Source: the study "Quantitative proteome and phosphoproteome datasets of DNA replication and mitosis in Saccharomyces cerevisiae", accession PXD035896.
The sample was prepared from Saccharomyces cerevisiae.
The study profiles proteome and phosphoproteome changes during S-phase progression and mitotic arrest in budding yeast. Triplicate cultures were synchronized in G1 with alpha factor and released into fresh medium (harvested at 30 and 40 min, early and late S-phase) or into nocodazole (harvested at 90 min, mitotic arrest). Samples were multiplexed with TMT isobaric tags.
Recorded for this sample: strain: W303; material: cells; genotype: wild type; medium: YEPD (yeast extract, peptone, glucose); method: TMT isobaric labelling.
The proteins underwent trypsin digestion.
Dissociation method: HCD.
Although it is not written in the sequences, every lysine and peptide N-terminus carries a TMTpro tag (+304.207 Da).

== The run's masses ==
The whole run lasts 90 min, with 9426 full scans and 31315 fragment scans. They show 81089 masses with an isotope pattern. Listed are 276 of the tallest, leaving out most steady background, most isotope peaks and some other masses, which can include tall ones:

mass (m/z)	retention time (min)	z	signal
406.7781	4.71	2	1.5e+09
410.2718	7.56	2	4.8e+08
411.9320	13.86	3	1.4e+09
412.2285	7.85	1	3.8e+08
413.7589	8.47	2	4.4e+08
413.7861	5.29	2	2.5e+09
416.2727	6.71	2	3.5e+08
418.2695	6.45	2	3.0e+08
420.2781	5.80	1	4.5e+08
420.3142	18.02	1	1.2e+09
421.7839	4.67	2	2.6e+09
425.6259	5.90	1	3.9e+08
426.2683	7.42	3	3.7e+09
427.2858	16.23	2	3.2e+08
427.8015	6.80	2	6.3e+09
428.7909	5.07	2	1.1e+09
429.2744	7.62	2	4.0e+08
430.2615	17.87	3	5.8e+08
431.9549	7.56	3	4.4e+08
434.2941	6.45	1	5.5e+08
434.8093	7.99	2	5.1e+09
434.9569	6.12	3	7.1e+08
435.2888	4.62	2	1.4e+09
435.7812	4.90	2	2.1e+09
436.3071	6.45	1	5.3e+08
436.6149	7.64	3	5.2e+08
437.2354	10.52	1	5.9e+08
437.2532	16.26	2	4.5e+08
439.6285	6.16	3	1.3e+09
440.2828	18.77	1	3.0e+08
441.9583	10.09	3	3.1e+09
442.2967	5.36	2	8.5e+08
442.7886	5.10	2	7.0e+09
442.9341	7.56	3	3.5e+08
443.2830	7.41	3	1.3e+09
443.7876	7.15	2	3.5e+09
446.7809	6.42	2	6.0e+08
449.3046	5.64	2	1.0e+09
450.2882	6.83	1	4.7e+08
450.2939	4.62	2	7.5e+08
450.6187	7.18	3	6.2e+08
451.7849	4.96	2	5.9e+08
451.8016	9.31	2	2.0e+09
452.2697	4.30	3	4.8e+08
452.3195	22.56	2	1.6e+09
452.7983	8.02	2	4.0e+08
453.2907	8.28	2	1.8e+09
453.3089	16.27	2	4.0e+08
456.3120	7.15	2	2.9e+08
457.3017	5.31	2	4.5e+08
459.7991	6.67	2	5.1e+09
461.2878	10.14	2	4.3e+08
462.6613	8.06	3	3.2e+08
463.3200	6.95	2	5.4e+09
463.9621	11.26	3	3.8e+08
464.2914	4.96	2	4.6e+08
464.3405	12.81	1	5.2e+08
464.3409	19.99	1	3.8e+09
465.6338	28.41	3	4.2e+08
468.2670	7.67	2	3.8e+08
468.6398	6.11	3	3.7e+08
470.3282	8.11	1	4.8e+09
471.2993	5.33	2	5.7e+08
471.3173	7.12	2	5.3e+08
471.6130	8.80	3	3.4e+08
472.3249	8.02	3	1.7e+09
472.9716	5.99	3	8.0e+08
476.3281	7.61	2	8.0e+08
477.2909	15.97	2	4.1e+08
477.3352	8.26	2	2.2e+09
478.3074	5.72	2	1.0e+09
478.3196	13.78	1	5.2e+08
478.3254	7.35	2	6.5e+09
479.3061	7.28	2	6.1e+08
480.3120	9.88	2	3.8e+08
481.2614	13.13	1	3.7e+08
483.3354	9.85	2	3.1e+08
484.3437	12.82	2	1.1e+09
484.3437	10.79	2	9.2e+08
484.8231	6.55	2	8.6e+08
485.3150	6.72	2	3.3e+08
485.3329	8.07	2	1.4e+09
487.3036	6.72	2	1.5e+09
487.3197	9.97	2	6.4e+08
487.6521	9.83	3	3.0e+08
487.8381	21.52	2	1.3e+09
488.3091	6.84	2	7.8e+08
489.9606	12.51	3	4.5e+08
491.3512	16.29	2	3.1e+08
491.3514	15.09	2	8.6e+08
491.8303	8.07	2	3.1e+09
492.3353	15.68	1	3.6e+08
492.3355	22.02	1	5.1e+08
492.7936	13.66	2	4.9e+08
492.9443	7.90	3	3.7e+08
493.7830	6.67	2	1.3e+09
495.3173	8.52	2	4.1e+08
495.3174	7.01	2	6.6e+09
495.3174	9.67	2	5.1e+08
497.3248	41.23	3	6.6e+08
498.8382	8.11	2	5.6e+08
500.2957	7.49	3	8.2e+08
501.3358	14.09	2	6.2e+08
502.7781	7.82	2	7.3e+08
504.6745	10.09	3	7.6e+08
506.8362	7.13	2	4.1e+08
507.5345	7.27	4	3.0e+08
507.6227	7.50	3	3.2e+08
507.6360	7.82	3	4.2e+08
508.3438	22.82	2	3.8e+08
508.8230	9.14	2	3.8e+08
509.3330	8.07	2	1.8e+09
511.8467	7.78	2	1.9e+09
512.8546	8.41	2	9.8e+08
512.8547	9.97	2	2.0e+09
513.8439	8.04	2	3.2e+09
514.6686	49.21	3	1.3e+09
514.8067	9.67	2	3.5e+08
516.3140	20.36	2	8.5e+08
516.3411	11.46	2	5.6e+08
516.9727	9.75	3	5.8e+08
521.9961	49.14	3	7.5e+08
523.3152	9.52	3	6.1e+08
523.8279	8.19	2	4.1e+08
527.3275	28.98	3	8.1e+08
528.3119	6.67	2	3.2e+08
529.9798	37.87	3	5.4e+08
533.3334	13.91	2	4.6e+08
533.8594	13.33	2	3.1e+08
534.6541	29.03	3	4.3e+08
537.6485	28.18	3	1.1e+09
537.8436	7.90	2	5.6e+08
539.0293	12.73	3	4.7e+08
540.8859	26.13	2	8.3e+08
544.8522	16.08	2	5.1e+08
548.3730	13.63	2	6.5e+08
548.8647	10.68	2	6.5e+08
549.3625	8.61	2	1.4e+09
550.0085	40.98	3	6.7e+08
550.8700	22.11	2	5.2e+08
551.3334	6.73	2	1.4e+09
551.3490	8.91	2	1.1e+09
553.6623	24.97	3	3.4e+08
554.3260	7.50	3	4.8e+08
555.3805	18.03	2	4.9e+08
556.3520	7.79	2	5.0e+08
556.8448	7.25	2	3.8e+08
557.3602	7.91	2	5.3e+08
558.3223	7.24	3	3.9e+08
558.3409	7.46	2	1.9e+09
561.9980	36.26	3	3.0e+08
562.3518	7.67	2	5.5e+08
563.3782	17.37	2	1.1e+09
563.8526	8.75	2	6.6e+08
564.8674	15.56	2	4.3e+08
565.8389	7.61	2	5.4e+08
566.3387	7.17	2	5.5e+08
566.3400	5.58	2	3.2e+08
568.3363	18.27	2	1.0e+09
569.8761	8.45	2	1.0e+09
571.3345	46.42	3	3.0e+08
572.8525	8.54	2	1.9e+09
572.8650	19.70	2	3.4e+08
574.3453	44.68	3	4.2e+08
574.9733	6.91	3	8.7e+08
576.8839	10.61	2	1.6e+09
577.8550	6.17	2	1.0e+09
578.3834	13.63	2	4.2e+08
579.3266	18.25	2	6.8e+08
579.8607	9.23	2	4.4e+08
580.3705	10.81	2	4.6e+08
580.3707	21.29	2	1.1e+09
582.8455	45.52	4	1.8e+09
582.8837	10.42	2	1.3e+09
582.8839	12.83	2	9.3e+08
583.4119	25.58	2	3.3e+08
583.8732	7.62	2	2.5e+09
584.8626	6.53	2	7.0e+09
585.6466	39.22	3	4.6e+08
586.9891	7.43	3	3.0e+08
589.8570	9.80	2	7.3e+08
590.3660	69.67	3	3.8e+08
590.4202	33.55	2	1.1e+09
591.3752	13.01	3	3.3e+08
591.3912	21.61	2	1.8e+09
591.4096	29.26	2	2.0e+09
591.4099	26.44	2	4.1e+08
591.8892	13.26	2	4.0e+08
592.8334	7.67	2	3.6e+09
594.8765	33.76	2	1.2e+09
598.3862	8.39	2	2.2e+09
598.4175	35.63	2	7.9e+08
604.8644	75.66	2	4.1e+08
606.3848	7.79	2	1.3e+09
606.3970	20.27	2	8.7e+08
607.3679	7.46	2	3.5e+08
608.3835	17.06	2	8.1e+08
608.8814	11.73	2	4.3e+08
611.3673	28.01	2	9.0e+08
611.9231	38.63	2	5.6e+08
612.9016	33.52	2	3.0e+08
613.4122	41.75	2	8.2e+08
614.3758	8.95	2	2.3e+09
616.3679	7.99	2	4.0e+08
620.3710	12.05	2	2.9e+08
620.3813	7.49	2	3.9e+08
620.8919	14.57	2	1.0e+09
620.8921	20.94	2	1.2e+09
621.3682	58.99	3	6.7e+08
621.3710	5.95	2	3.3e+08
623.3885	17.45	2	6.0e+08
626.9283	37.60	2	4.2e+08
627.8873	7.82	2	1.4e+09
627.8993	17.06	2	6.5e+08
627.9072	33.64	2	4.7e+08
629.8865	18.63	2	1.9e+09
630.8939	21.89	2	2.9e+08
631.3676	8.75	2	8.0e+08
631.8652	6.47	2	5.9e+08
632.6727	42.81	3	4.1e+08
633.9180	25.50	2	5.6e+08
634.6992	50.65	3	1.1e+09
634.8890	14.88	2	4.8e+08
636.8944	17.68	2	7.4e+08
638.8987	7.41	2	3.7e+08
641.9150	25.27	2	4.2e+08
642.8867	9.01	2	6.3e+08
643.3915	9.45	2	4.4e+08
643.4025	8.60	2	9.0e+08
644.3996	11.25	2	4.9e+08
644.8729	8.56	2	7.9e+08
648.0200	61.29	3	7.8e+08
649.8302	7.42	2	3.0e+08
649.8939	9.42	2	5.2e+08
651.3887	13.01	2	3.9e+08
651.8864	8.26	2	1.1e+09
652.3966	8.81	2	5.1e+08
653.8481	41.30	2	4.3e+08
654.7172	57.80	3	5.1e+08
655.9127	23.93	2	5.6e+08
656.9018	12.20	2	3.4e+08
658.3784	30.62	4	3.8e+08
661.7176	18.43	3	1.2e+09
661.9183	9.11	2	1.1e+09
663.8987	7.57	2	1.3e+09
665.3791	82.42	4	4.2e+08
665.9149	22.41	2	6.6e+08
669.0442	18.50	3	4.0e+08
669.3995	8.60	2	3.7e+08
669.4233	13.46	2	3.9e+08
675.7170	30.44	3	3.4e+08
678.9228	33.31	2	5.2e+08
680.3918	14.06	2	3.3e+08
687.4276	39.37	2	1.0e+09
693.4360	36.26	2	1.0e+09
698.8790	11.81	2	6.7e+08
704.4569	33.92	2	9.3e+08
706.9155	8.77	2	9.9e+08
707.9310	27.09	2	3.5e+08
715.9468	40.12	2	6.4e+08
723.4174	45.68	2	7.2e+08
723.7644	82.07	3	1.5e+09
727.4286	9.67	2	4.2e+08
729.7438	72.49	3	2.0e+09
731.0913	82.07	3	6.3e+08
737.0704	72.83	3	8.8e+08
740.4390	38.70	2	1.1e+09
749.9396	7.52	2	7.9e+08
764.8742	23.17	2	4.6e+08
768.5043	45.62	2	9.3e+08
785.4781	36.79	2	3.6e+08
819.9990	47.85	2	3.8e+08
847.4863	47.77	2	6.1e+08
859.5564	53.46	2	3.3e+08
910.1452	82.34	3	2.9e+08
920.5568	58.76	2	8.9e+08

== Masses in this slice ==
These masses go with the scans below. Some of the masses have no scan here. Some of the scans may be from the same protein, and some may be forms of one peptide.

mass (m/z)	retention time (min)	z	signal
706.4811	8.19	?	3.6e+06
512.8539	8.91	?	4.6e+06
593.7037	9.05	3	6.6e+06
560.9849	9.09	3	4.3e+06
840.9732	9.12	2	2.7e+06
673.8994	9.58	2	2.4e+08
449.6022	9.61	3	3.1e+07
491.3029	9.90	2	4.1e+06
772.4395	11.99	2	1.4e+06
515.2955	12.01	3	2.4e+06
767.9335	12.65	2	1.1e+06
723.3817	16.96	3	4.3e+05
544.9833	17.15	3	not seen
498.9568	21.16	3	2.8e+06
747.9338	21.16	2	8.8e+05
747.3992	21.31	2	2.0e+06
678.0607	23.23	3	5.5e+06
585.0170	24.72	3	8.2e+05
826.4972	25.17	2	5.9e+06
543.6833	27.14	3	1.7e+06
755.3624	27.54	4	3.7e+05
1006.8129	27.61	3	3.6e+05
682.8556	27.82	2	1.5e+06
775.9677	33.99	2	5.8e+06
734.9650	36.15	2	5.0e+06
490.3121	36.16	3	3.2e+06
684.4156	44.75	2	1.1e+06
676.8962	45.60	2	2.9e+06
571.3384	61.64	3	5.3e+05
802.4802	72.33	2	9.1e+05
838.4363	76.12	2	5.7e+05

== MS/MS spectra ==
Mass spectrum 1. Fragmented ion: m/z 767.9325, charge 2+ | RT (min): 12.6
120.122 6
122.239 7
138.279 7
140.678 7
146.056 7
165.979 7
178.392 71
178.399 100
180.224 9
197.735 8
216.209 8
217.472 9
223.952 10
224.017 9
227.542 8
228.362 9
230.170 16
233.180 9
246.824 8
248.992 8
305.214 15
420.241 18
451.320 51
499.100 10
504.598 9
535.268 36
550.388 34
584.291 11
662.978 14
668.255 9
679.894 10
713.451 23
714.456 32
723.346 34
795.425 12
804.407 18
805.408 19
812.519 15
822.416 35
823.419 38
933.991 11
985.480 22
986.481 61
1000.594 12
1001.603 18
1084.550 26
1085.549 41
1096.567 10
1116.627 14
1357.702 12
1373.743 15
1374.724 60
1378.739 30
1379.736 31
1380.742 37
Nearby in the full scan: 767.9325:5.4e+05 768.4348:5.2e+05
Peak identities:
451.32	y1 +K
550.39	y2 +V
713.45	y3 +Y
812.52	y4 +V
1000.59	y6 +ST
420.24	b1 +D
535.27	b2 +D
723.35	b4 +ST
822.42	b5 +V
985.48	b6 +Y
1084.55	b7 +V
804.41	b5-H2O
305.21	whole tag
Best match: DDSTVYVK
Confidence: secure
From: Transcription factor AZF1 (AZF1, P41696)

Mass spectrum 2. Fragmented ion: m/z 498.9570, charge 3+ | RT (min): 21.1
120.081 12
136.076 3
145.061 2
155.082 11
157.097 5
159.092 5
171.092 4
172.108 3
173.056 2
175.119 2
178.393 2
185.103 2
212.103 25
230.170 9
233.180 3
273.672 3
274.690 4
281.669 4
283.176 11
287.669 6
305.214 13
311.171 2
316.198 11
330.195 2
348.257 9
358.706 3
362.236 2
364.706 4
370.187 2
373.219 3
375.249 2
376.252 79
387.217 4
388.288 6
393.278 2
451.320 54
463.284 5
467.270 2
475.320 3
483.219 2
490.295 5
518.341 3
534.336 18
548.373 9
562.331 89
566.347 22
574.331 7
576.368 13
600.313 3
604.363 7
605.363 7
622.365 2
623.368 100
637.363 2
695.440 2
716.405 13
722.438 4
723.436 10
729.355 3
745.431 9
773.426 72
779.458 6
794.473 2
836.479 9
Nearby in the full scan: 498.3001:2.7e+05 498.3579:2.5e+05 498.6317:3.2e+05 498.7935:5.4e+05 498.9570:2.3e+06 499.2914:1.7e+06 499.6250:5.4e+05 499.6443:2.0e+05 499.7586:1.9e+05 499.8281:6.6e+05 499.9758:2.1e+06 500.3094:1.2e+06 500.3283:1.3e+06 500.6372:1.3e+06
Peak identities:
451.32	y1 +K
566.35	y2 +D
623.37	y3 +G
722.44	y4 +V
779.46	y5 +G
836.48	y6 +G
467.27	y7^2 +P
376.25	b1 +A
562.33	b2 +W
716.41	b4 +PG
773.43	b5 +G
605.36	y3-H2O
348.26	a1
534.34	a2
745.43	a5
145.06	GD-CO internal
155.08	PG internal
157.10	GV internal
173.06	GD internal
212.10	PGG internal
311.17	PGGV internal
483.22	PGGVGD internal
159.09	immonium W
305.21	whole tag
Best match: AWPGGVGDK
Confidence: secure
From: Branched-chain-amino-acid aminotransferase, mitochondrial (BAT1, P38891)

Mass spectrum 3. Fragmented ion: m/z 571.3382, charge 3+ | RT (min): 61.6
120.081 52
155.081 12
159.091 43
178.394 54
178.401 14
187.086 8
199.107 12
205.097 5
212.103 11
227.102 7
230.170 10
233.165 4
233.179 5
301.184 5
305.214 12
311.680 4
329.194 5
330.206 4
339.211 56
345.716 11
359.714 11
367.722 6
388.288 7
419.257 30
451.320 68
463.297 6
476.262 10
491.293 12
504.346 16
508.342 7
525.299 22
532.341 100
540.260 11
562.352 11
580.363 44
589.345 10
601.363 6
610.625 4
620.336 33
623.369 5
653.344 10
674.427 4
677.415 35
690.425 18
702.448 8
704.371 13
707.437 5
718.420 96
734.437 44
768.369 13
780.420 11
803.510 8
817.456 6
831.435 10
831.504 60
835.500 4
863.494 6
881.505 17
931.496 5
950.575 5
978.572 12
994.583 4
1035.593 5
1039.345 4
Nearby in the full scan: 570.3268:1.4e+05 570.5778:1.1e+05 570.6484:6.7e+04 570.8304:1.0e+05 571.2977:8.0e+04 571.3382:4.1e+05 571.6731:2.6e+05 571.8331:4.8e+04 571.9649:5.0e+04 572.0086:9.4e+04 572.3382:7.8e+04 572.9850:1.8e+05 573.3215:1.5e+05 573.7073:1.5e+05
Peak identities:
451.32	y1 +K
580.36	y2 +E
677.42	y3 +P
339.21	y3^2
734.44	y4 +G
367.72	y4^2
881.51	y5 +F
994.58	y6 +L
419.26	b1 +N
532.34	b2 +L
718.42	b3 +W
831.50	b4 +L
978.57	b5 +F
1035.59	b6 +G
562.35	y2-H2O
330.21	y3-H2O^2
863.49	y5-H2O
504.35	a2
690.43	a3
803.51	a4
950.58	a5
155.08	GP internal
199.11	PE-CO internal
205.10	FG internal
227.10	PE internal
120.08	immonium F
159.09	immonium W
305.21	whole tag
Best match: NLWLFGPEK
Confidence: secure
From: Branched-chain-amino-acid aminotransferase, mitochondrial (BAT1, P38891)

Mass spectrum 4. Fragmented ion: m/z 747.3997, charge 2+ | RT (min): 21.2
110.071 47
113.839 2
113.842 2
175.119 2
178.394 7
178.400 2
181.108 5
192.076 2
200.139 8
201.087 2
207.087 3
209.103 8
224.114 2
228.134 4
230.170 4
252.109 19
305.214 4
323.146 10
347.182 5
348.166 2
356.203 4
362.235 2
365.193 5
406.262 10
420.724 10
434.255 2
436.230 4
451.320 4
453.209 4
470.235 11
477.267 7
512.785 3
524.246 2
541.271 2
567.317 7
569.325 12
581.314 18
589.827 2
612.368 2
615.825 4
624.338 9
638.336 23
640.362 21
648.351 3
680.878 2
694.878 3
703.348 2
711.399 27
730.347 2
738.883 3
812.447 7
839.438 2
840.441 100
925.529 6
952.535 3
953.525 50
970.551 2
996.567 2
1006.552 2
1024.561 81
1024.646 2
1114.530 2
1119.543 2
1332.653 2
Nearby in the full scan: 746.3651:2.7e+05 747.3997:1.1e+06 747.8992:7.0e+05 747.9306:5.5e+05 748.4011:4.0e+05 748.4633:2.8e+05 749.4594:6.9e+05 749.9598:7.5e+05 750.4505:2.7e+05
Peak identities:
470.24	y4
541.27	y5 +A
406.26	b1 +T
569.33	b2 +Y
640.36	b3 +A
711.40	b4 +A
840.44	b5 +E
953.53	b6 +I
1024.56	b7 +A
581.31	b8^2 +H
638.34	b9^2 +N
694.88	b10^2 +I
453.21	y4-NH3
524.25	y5-NH3
1006.55	b7-H2O
612.37	a3
812.45	a5
925.53	a6
996.57	a7
738.88	p-NH3^2
181.11	AH-CO internal
200.14	NI-CO internal
201.09	AE internal
209.10	AH internal
224.11	HN-CO internal
228.13	NI internal
252.11	HN internal
323.15	AHN internal
365.19	HNI internal
436.23	IAHN internal
110.07	immonium H
305.21	whole tag
Best match: TYAAEIAHNIS
Confidence: secure
From: Large ribosomal subunit protein eL32 (RPL32, P38061)

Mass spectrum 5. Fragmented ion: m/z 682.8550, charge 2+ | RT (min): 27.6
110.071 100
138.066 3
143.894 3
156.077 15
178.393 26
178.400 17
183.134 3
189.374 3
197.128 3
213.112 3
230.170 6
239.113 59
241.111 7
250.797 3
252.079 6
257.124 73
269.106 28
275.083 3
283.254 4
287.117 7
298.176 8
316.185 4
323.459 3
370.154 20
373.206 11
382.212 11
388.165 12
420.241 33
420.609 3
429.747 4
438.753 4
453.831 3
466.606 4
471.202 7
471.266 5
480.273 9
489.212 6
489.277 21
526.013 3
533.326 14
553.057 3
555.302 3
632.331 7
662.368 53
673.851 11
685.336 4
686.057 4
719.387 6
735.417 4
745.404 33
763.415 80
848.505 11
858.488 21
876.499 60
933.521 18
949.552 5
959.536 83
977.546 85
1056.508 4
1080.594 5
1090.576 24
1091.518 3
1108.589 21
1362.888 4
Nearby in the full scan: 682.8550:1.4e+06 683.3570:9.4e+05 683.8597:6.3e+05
Peak identities:
257.12	y2 +HT
388.17	y3 +M
489.21	y4 +T
420.24	b1 +D
533.33	b2 +L
662.37	b3 +E
763.42	b4 +T
876.50	b5 +L
977.55	b6 +T
1108.59	b7 +M
239.11	y2-H2O
370.15	y3-H2O
471.20	y4-H2O
685.34	y6-H2O
745.40	b4-H2O
858.49	b5-H2O
959.54	b6-H2O
1090.58	b7-H2O
735.42	a4
848.51	a5
949.55	a6
1080.59	a7
673.85	p-H2O^2
241.11	MH-CO internal
269.11	MH internal
298.18	TLT-H2O internal
316.19	TLT internal
110.07	immonium H
Best match: DLETLTMHT
Confidence: secure
From: Large ribosomal subunit protein eL32 (RPL32, P38061)

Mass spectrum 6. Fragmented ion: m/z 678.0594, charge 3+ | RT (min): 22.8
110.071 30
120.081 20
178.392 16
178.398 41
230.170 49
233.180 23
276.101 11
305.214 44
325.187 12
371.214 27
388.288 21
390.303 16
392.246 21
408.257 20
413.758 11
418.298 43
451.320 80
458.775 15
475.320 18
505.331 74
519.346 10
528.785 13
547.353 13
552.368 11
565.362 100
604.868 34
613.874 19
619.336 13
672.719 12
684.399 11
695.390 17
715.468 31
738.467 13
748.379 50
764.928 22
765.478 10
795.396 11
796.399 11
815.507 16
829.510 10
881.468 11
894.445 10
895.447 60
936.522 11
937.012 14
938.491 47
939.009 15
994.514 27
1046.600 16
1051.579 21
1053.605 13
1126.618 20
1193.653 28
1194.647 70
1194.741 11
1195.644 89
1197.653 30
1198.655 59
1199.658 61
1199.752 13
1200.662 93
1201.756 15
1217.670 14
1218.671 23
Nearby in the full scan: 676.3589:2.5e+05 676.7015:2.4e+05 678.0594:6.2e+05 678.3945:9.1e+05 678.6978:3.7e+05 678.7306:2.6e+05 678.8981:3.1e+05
Peak identities:
451.32	y1 +K
565.36	y2 +N
815.51	y4 +HL
408.26	y4^2
392.25	b1 +S
505.33	b2 +I
715.47	b4 +PI
829.51	b5 +N
1217.67	b9
547.35	y2-H2O
1199.66	b9-H2O
325.19	PIN internal
110.07	immonium H
305.21	whole tag
Best match: SIPINSATEHLNK
Confidence: secure
From: Resistance to glucose repression protein 1 (REG1, Q00816)

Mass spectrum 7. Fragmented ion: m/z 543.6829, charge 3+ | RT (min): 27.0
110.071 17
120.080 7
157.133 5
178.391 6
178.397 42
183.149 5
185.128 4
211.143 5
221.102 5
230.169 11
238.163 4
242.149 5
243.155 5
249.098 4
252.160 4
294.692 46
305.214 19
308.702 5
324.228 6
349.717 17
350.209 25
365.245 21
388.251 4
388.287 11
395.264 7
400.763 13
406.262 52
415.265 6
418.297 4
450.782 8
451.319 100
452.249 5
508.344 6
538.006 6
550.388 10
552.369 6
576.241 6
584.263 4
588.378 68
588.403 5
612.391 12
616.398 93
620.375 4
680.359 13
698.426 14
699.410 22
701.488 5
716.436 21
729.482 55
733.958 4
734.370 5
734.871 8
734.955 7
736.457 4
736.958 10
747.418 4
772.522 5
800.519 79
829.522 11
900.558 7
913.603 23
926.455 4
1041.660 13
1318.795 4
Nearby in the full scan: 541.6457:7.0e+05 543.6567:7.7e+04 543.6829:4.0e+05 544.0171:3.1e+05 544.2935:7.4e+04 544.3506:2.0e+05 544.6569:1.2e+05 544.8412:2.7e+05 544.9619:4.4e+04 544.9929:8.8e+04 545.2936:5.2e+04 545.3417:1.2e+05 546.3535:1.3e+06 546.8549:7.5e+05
Peak identities:
451.32	y1 +K
588.38	y2 +H
294.69	y2^2
716.44	y3 +Q
829.52	y4 +I
415.27	y4^2
900.56	y5 +A
450.78	y5^2
612.39	y8^2 +PLL
406.26	b1 +T
616.40	b3 +PL
729.48	b4 +L
800.52	b5 +A
913.60	b6 +I
1041.66	b7 +Q
698.43	y3-H2O
699.41	y3-NH3
350.21	y3-NH3^2
588.40	a3
701.49	a4
772.52	a5
538.01	p-NH3^3
157.13	LA-CO internal
183.15	PL-CO internal
185.13	LA internal
211.14	PL internal
242.15	IQ internal
324.23	PLL internal
395.26	PLLA internal
110.07	immonium H
305.21	whole tag
Best match: TPLLAIQHK
Confidence: secure
From: Resistance to glucose repression protein 1 (REG1, Q00816)

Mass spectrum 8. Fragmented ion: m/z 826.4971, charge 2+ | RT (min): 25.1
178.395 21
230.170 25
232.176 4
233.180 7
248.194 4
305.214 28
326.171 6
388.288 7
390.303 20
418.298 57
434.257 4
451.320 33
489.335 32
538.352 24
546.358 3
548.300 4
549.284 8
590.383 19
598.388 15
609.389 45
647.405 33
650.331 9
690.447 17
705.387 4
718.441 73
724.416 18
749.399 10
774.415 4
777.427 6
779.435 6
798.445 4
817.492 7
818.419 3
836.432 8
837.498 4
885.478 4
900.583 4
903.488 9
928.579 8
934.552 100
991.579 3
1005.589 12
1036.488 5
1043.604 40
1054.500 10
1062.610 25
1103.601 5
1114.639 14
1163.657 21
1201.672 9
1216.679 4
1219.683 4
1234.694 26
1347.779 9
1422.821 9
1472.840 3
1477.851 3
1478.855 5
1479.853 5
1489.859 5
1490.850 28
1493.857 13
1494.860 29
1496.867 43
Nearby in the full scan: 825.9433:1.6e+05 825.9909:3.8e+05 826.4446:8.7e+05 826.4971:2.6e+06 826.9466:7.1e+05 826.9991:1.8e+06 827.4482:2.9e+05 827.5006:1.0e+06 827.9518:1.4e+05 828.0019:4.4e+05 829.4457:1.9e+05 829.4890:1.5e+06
Peak identities:
451.32	y1 +K
538.35	y2 +S
609.39	y3 +A
724.42	y4 +D
837.50	y5 +L
934.55	y6 +P
1005.59	y7 +A
1062.61	y8 +G
1163.66	y9 +T
1234.69	y10 +A
418.30	b1 +L
489.34	b2 +A
590.38	b3 +T
647.41	b4 +G
718.44	b5 +A
928.58	b7 +PL
1043.60	b8 +D
1114.64	b9 +A
1201.67	b10 +S
1216.68	y10-H2O
390.30	a1
690.45	a5
900.58	a7
817.49	p-H2O^2
326.17	PLD internal
305.21	whole tag
Best match: LATGAPLDASK
Confidence: secure
From: Branched-chain-amino-acid aminotransferase, mitochondrial (BAT1, P38891)

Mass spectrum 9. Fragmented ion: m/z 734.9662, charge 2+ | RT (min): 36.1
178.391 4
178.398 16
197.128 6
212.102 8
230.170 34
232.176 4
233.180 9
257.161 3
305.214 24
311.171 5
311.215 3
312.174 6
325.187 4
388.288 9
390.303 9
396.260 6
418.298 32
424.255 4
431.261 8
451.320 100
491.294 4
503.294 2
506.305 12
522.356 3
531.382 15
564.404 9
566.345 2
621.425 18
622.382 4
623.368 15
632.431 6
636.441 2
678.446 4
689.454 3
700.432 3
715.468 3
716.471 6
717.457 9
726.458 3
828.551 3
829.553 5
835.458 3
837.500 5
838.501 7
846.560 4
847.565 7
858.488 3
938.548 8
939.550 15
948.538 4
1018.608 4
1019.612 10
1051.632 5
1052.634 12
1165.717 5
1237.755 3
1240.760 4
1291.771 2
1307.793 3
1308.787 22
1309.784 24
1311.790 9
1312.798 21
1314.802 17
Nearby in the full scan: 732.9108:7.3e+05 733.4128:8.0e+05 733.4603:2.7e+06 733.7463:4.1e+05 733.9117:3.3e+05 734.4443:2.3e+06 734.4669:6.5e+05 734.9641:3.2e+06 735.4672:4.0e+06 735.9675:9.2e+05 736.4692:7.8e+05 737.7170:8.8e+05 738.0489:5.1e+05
Peak identities:
451.32	y1 +K
566.35	y2 +D
623.37	y3 +G
837.50	y5 +TI
938.55	y6 +T
1051.63	y7 +I
418.30	b1 +L
531.38	b2 +I
632.43	b3 +T
846.56	b5 +TI
1018.61	b7 +GD
715.47	b4-H2O
828.55	b5-H2O
390.30	a1
726.46	p-NH3^2
305.21	whole tag
Best match: LITTIGDK
Confidence: probable
From: 60S ribosomal subunit assembly/export protein LOC1 (LOC1, P43586)

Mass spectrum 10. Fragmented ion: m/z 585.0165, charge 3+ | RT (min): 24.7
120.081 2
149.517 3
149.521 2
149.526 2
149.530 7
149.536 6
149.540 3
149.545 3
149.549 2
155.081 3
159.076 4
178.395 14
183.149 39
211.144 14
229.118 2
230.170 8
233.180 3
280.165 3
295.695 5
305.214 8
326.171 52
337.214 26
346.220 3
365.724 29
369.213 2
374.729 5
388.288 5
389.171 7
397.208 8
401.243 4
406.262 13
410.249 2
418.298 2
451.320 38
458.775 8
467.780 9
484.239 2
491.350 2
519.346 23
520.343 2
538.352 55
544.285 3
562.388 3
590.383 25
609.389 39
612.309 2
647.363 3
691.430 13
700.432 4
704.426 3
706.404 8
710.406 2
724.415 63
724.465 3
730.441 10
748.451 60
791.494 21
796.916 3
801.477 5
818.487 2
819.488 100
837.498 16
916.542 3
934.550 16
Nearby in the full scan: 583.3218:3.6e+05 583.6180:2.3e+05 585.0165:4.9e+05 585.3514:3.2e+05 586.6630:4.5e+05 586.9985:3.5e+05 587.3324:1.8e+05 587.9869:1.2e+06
Relative to scan 8, the neutral mass is about 101.05 Da heavier. The peaks in common include scan 8's y1, y2, y3, y4, y5 and y6. Moved by the same mass: that scan's b1 to 519.35 (b2 here), b2 to 590.38 (b3 here), b3 to 691.43 (b4 here), b4 to 748.45 (b5 here), b5 to 819.49 (b6 here).
Peak identities:
451.32	y1 +K
538.35	y2 +S
609.39	y3 +A
724.42	y4 +D
837.50	y5 +L
934.55	y6 +P
467.78	y6^2
406.26	b1 +T
519.35	b2 +L
590.38	b3 +A
691.43	b4 +T
748.45	b5 +G
819.49	b6 +A
916.54	b7 +P
520.34	y2-H2O
706.40	y4-H2O
410.25	y5-H2O^2
458.78	y6-H2O^2
730.44	b5-H2O
801.48	b6-H2O
491.35	a2
562.39	a3
791.49	a6
159.08	TG internal
183.15	PL-CO internal
211.14	PL internal
229.12	LD internal
326.17	PLD internal
397.21	APLD internal
484.24	PLDAS internal
305.21	whole tag
Best match: TLATGAPLDASK
Confidence: secure
From: Branched-chain-amino-acid aminotransferase, mitochondrial (BAT1, P38891)

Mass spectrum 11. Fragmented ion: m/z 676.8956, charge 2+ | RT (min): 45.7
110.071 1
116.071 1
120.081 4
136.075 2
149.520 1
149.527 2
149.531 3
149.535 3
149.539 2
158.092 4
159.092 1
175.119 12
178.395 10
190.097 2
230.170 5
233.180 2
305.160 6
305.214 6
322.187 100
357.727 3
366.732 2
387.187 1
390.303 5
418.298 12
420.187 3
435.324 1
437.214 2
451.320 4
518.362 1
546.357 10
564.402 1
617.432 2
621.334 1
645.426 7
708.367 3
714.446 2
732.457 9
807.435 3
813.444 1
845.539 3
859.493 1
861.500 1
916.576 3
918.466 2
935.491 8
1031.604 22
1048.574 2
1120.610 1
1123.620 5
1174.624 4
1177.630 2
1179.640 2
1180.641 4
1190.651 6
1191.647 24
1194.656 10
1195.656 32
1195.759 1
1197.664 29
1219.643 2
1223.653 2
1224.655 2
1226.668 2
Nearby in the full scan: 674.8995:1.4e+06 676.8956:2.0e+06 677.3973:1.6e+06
Peak identities:
175.12	y1 +R
322.19	y2 +F
437.21	y3 +D
621.33	y5 +LA
708.37	y6 +S
807.44	y7 +V
935.49	y8 +Q
418.30	b1 +L
546.36	b2 +Q
645.43	b3 +V
732.46	b4 +S
845.54	b5 +L
916.58	b6 +A
1031.60	b7 +D
158.09	y1-NH3
305.16	y2-NH3
420.19	y3-NH3
918.47	y8-NH3
714.45	b4-H2O
390.30	a1
518.36	a2
617.43	a3
387.19	SLAD internal
120.08	immonium F
305.21	whole tag
Best match: LQVSLADFR
Confidence: secure
From: Pescadillo homolog (NOP7, P53261)

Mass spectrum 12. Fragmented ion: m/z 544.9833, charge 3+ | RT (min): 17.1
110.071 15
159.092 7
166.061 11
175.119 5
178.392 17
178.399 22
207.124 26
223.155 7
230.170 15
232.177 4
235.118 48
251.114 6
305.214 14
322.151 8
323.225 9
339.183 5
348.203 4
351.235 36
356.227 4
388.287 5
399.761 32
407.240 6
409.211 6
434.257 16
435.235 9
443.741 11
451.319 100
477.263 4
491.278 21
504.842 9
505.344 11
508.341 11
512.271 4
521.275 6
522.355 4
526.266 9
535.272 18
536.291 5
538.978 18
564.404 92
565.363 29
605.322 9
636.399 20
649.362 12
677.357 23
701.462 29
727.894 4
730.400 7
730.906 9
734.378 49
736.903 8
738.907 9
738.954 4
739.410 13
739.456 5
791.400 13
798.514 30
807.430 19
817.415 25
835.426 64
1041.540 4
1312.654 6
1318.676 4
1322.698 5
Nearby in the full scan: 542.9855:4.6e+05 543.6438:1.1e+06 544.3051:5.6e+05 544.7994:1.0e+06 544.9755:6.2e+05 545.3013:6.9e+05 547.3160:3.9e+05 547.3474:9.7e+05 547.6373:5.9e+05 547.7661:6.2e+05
Peak identities:
451.32	y1 +K
564.40	y2 +I
701.46	y3 +H
351.24	y3^2
798.51	y4 +P
399.76	y4^2
434.26	b1 +E
491.28	b2 +G
677.36	b3 +W
734.38	b4 +G
835.43	b5 +T
535.27	b7^2 +PH
817.42	b5-H2O
526.27	b7-H2O^2
649.36	a3
807.43	a5
538.98	p-H2O^3
207.12	PH-CO internal
235.12	PH internal
348.20	PHI internal
110.07	immonium H
159.09	immonium W
305.21	whole tag
Best match: EGWGTPHIK
Confidence: secure
From: Branched-chain-amino-acid aminotransferase, mitochondrial (BAT1, P38891)

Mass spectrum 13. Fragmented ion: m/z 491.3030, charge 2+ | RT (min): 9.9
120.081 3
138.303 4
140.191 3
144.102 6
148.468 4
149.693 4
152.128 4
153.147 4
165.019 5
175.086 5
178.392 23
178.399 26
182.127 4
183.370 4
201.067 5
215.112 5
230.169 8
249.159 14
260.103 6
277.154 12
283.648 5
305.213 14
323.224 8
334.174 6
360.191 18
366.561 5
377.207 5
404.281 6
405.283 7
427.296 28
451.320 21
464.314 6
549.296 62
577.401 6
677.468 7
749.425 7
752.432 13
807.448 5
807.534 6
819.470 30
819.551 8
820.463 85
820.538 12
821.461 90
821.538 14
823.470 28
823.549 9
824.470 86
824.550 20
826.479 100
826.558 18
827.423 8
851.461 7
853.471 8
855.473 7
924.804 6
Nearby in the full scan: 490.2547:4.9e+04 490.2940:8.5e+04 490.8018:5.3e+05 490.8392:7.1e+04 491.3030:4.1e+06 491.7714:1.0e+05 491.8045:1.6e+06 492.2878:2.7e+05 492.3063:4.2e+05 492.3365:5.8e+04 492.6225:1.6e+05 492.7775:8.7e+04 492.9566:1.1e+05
Peak identities: none made
Best match: no confident match

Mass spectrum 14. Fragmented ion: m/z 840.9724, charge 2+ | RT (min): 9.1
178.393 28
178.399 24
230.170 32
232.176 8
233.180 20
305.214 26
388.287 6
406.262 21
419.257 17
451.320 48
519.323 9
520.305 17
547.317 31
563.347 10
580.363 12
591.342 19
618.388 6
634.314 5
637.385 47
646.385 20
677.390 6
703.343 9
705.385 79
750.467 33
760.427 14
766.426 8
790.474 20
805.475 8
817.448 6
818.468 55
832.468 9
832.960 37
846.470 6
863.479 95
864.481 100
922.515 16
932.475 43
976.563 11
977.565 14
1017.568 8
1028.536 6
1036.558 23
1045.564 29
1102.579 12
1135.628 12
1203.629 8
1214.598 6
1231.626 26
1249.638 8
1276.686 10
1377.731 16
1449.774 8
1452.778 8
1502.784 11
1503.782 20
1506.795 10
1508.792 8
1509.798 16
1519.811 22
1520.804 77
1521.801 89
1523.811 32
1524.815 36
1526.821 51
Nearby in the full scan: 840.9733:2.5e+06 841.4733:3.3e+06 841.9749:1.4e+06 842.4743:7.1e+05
Peak identities:
451.32	y1 +K
580.36	y2 +E
637.39	y3 +G
766.43	y4 +E
863.48	y5 +P
976.56	y6 +L
406.26	b1 +T
520.31	b2 +N
591.34	b3 +A
705.39	b4 +N
818.47	b5 +L
563.35	a3
677.39	a4
790.47	a5
832.47	p-NH3^2
305.21	whole tag
864.48	y5 iso1
Best match: TNANLPEGEK
Confidence: secure
From: Threonine synthase (THR4, P16120)

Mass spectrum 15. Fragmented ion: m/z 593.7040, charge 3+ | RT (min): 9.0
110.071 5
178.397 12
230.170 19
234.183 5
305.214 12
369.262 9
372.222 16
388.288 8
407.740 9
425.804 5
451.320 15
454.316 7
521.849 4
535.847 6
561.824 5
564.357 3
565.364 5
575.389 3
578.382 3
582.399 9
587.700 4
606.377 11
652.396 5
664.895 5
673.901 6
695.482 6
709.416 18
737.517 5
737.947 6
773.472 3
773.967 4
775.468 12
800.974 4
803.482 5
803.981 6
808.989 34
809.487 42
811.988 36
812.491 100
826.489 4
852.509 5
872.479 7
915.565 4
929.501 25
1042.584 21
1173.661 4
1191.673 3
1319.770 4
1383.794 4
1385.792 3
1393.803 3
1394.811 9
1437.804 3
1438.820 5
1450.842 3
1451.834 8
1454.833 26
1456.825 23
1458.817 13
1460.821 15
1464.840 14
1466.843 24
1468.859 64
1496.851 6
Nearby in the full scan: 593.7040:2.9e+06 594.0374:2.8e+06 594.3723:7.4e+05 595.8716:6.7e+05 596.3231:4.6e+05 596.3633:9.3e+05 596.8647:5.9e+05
Peak identities:
451.32	y1 +K
565.36	y2 +N
652.40	y3 +S
709.42	y4 +G
872.48	y5 +Y
929.50	y6 +G
1042.58	y7 +I
737.52	b1 +K
369.26	b1^2
425.80	b2^2 +I
454.32	b3^2 +G
535.85	b4^2 +Y
564.36	b5^2 +G
664.90	b7^2 +SN
587.70	p-H2O^3
305.21	whole tag
Best match: KIGYGSNK
Confidence: secure
From: Large ribosomal subunit protein eL32 (RPL32, P38061)

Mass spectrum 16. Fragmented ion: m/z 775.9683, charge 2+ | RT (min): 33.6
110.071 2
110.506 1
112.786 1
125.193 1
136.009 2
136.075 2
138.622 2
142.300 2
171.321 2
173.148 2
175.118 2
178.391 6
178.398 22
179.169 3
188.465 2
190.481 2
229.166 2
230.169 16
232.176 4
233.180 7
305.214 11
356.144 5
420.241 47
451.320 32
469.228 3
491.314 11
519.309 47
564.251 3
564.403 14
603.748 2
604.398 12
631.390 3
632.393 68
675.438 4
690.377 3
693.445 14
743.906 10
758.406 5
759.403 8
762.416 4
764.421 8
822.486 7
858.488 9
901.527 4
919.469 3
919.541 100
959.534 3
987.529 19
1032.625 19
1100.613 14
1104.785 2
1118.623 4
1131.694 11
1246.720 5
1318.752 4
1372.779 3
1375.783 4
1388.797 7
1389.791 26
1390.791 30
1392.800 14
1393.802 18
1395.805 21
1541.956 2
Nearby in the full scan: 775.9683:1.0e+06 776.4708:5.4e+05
Peak identities:
451.32	y1 +K
564.40	y2 +L
693.45	y3 +E
822.49	y4 +E
919.54	y5 +P
1032.63	y6 +L
1131.69	y7 +V
420.24	b1 +D
519.31	b2 +V
632.39	b3 +L
858.49	b5 +PE
987.53	b6 +E
1100.61	b7 +L
675.44	y3-H2O
901.53	y5-H2O
491.31	a2
604.40	a3
959.53	a6
356.14	PEE internal
469.23	LPEE internal
305.21	whole tag
Best match: DVLPEELK
Confidence: secure
From: Threonine synthase (THR4, P16120)

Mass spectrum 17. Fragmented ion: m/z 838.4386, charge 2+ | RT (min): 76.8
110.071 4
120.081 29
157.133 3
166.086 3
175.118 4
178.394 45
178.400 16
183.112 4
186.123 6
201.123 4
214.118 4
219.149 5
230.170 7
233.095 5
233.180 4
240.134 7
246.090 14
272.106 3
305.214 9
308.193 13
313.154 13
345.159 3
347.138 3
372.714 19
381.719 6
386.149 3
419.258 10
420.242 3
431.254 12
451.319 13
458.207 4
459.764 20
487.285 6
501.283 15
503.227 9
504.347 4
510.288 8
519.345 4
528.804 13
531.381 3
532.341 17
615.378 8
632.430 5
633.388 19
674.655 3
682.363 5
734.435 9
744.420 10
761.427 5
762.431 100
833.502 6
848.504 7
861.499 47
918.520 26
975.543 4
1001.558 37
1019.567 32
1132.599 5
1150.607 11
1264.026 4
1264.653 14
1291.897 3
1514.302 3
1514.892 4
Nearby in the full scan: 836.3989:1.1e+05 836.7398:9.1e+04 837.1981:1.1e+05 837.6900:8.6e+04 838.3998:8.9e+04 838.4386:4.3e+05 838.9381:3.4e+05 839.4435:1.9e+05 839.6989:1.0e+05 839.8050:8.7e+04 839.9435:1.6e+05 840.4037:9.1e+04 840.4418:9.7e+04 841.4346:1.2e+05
Peak identities:
166.09	y1 +F
313.15	y2 +F
419.26	b1 +N
532.34	b2 +I
633.39	b3 +T
762.43	b4 +E
861.50	b5 +V
918.52	b6 +G
1019.57	b7 +T
1150.61	b8 +M
1264.65	b9 +N
615.38	b3-H2O
744.42	b4-H2O
1001.56	b7-H2O
1132.60	b8-H2O
504.35	a2
734.44	a4
833.50	a5
186.12	NV-CO internal
214.12	NV internal
233.10	TM internal
246.09	MN internal
345.16	MNV internal
347.14	TMN internal
120.08	immonium F
305.21	whole tag
Best match: NITEVGTMNVFF
Confidence: secure
From: Branched-chain-amino-acid aminotransferase, mitochondrial (BAT1, P38891)

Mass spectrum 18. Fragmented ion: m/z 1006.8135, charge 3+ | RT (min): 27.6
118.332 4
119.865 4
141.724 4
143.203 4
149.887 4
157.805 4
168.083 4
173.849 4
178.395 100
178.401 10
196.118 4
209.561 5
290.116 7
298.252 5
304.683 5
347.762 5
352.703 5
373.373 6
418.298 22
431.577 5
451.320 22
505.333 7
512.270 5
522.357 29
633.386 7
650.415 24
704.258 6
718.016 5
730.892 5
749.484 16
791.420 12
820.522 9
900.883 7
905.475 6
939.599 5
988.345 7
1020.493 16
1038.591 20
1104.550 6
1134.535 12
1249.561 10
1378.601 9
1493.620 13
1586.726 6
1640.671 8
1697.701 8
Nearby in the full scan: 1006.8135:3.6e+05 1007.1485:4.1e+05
Peak identities:
451.32	y1 +K
522.36	y2 +A
650.42	y3 +Q
749.48	y4 +V
820.52	y5 +A
1038.59	y7 +SM
418.30	b1 +I
505.33	b2 +S
791.42	b5 +GND
1020.49	b7 +ND
1134.54	b8 +N
1249.56	b9 +D
1378.60	b10 +E
1493.62	b11 +D
1640.67	b12 +M[Oxidation]
1697.70	b13 +G
633.39	y3-NH3
290.12	SMA internal
Best match: ISGNDNDNDEDM[Oxidation]GPSVSMAVQAK
Confidence: secure
From: Resistance to glucose repression protein 1 (REG1, Q00816)

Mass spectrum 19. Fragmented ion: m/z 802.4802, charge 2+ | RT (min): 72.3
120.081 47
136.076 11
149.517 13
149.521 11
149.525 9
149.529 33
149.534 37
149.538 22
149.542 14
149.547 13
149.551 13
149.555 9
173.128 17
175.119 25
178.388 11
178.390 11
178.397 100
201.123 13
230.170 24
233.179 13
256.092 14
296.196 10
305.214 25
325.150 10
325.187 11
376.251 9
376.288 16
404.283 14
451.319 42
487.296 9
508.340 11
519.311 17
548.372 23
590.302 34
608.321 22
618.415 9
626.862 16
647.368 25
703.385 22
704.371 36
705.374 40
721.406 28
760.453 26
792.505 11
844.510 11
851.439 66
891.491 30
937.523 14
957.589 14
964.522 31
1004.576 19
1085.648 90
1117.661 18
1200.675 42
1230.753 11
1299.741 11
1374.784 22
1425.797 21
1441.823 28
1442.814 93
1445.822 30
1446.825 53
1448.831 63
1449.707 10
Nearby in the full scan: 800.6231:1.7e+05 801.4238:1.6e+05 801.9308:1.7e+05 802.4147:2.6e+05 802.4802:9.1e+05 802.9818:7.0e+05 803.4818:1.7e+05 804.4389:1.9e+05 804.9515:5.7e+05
Peak identities:
175.12	y1 +R
487.30	y4 +IQA
844.51	y7 +MLI
957.59	y8 +L
1085.65	y9 +Q
1200.68	y10 +D
404.28	b1 +V
519.31	b2 +D
647.37	b3 +Q
760.45	b4 +L
891.49	b5 +M
1004.58	b6 +L
1117.66	b7 +I
1230.75	b8 +I
376.29	a1
305.21	whole tag
Best match: VDQLMLIIQAR
Confidence: secure
From: Transcription factor AZF1 (AZF1, P41696)

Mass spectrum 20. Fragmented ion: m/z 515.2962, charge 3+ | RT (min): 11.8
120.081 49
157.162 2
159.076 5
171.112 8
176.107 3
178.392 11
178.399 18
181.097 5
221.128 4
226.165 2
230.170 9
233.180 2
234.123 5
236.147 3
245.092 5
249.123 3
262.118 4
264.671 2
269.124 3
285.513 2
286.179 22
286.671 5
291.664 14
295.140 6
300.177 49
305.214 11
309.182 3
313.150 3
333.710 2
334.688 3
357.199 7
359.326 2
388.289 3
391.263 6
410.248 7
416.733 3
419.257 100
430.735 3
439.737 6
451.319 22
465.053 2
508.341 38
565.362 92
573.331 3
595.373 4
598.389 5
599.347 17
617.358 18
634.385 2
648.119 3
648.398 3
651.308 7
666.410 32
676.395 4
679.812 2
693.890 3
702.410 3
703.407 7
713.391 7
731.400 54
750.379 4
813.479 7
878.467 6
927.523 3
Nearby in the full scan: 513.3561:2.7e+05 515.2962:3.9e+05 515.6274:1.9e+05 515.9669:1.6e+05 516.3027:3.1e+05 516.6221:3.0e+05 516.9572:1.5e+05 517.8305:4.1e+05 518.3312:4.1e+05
Peak identities:
451.32	y1 +K
226.17	y1^2
508.34	y2 +G
565.36	y3 +G
666.41	y4 +T
333.71	y4^2
813.48	y5 +F
927.52	y6 +N
419.26	b1 +N
617.36	b3 +PT
731.40	b4 +N
878.47	b5 +F
648.40	y4-H2O
599.35	b3-H2O
713.39	b4-H2O
391.26	a1
703.41	a4
159.08	TG internal
221.13	FT-CO internal
234.12	NF-CO internal
249.12	FT internal
262.12	NF internal
295.14	PTN-H2O internal
313.15	PTN internal
120.08	immonium F
305.21	whole tag
Best match: NPTNFTGGK
Confidence: secure
From: Resistance to glucose repression protein 1 (REG1, Q00816)

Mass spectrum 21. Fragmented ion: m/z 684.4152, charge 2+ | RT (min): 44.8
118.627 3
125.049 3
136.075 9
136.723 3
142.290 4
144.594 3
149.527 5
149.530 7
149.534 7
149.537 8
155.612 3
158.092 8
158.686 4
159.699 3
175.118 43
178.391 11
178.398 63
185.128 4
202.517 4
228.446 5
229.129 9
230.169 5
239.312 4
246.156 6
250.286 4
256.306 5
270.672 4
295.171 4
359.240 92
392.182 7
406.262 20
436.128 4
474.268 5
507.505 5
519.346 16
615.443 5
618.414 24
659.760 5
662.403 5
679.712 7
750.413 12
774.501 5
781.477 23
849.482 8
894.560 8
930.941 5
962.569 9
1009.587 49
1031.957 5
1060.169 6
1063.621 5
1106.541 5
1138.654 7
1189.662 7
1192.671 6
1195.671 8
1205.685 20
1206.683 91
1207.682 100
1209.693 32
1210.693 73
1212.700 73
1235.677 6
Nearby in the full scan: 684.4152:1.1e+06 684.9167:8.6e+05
Peak identities:
175.12	y1 +R
246.16	y2 +A
359.24	y3 +I
474.27	y4 +D
750.41	y6 +YL
849.48	y7 +V
962.57	y8 +L
406.26	b1 +T
519.35	b2 +L
618.41	b3 +V
781.48	b4 +Y
894.56	b5 +L
1009.59	b6 +D
158.09	y1-NH3
229.13	y2-NH3
392.18	YLD internal
136.08	immonium Y
Best match: TLVYLDIAR
Confidence: secure
From: Peroxisomal membrane protein PEX25 (PEX25, Q02969)

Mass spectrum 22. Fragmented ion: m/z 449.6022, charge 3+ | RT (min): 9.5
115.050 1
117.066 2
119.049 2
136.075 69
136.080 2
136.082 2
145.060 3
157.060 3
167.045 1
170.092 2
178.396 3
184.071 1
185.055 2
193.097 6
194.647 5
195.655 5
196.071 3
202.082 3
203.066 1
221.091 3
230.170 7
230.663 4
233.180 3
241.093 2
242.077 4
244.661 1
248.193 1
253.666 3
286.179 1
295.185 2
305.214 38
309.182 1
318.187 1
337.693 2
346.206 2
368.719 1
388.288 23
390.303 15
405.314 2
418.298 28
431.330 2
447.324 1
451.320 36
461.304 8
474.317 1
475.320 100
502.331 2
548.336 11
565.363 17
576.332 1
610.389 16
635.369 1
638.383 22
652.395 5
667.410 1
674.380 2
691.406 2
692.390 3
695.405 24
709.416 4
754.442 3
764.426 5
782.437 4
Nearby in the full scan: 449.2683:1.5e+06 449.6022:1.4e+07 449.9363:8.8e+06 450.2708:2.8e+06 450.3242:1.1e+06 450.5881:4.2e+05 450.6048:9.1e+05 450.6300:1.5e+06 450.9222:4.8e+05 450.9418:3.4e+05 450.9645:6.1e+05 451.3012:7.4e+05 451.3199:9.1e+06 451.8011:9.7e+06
Against scan 15, the neutral mass is about 432.31 Da lighter. Shared peaks include scan 15's y1, y2, y3 and y4.
Peak identities:
451.32	y1 +K
565.36	y2 +N
652.40	y3 +S
709.42	y4 +G
418.30	b1 +I
475.32	b2 +G
638.38	b3 +Y
695.41	b4 +G
782.44	b5 +S
548.34	y2-NH3
635.37	y3-NH3
318.19	y3-NH3^2
691.41	y4-H2O
692.39	y4-NH3
346.21	y4-H2O^2
764.43	b5-H2O
390.30	a1
447.32	a2
610.39	a3
667.41	a4
754.44	a5
117.07	GS-CO internal
145.06	GS internal
184.07	SN-H2O internal
193.10	GY-CO internal
202.08	SN internal
221.09	GY internal
136.08	immonium Y
305.21	whole tag
Best match: IGYGSNK
Confidence: secure
From: Large ribosomal subunit protein eL32 (RPL32, P38061)

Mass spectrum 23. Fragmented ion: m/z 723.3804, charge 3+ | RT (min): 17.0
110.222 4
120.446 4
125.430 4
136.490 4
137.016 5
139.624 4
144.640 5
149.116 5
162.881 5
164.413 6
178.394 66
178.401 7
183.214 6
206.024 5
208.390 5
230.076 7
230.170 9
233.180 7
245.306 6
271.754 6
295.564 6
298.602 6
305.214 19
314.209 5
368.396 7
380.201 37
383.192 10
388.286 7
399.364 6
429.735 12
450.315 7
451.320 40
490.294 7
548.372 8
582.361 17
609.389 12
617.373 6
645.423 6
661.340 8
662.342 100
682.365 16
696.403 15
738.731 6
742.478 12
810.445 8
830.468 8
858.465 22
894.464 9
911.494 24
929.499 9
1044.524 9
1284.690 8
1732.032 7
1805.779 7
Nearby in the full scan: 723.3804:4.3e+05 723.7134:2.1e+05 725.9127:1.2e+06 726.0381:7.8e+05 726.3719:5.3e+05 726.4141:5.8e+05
Peak identities:
451.32	y1 +K
582.36	y2 +M
696.40	y3 +N
810.45	y4 +N
911.49	y5 +T
490.29	b2 +AN
662.34	b4 +GD
858.47	b6 +PV
929.50	b7 +A
1044.52	b8 +D
894.46	y5-NH3
830.47	a6
383.19	DPVA internal
305.21	whole tag
Best match: ANGDPVADNVTNNMK
Confidence: secure
From: Transcription factor AZF1 (AZF1, P41696)

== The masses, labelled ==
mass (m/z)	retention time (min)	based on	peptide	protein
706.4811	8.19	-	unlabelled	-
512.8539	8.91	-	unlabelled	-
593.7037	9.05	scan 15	KIGYGSNK	RPL32
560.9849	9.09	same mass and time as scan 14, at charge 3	TNANLPEGEK	THR4
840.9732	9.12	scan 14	TNANLPEGEK	THR4
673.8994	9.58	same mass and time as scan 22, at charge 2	IGYGSNK	RPL32
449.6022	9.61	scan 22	IGYGSNK	RPL32
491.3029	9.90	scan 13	unlabelled	-
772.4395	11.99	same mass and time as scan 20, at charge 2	NPTNFTGGK	REG1
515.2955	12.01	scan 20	NPTNFTGGK	REG1
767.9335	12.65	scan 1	DDSTVYVK	AZF1
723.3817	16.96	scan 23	ANGDPVADNVTNNMK	AZF1
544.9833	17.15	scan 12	EGWGTPHIK	BAT1
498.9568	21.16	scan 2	AWPGGVGDK	BAT1
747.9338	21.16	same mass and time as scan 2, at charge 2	AWPGGVGDK	BAT1
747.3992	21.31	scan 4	TYAAEIAHNIS	RPL32
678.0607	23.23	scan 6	SIPINSATEHLNK	REG1
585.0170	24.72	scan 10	TLATGAPLDASK	BAT1
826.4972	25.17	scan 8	LATGAPLDASK	BAT1
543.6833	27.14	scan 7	TPLLAIQHK	REG1
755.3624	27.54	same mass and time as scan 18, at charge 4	ISGNDNDNDEDM[Oxidation]GPSVSMAVQAK	REG1
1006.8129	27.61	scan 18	ISGNDNDNDEDM[Oxidation]GPSVSMAVQAK	REG1
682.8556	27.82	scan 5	DLETLTMHT	RPL32
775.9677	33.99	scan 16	DVLPEELK	THR4
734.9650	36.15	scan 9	LITTIGDK	LOC1
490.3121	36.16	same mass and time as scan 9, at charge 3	LITTIGDK	LOC1
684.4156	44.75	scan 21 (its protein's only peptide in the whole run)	TLVYLDIAR	PEX25 (rests on one peptide)
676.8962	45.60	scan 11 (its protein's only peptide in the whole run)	LQVSLADFR	NOP7 (rests on one peptide)
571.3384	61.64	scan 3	NLWLFGPEK	BAT1
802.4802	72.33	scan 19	VDQLMLIIQAR	AZF1
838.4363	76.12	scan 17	NITEVGTMNVFF	BAT1

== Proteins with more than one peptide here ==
- Scans 1, 19 and 23: 3 peptides of Transcription factor AZF1 (AZF1, P41696). These scans cover residues 332-346, 474-481 and 533-543 of its 914 residues.
- Scans 2, 3, 8, 10, 12 and 17: 6 peptides of Branched-chain-amino-acid aminotransferase, mitochondrial (BAT1, P38891). These scans cover residues 16-27, 64-72, 210-218 and 242-262 of its 393 residues.
- Scans 4, 5, 15 and 22: 4 peptides of Large ribosomal subunit protein eL32 (RPL32, P38061). These scans cover residues 54-61, 81-89 and 91-101 of its 130 residues.
- Scans 6, 7, 18 and 20: 4 peptides of Resistance to glucose repression protein 1 (REG1, Q00816). These scans cover residues 36-58, 514-535 and 796-804 of its 1014 residues.
- Scans 14 and 16: 2 peptides of Threonine synthase (THR4, P16120). These scans cover residues 142-151 and 474-481 of its 514 residues.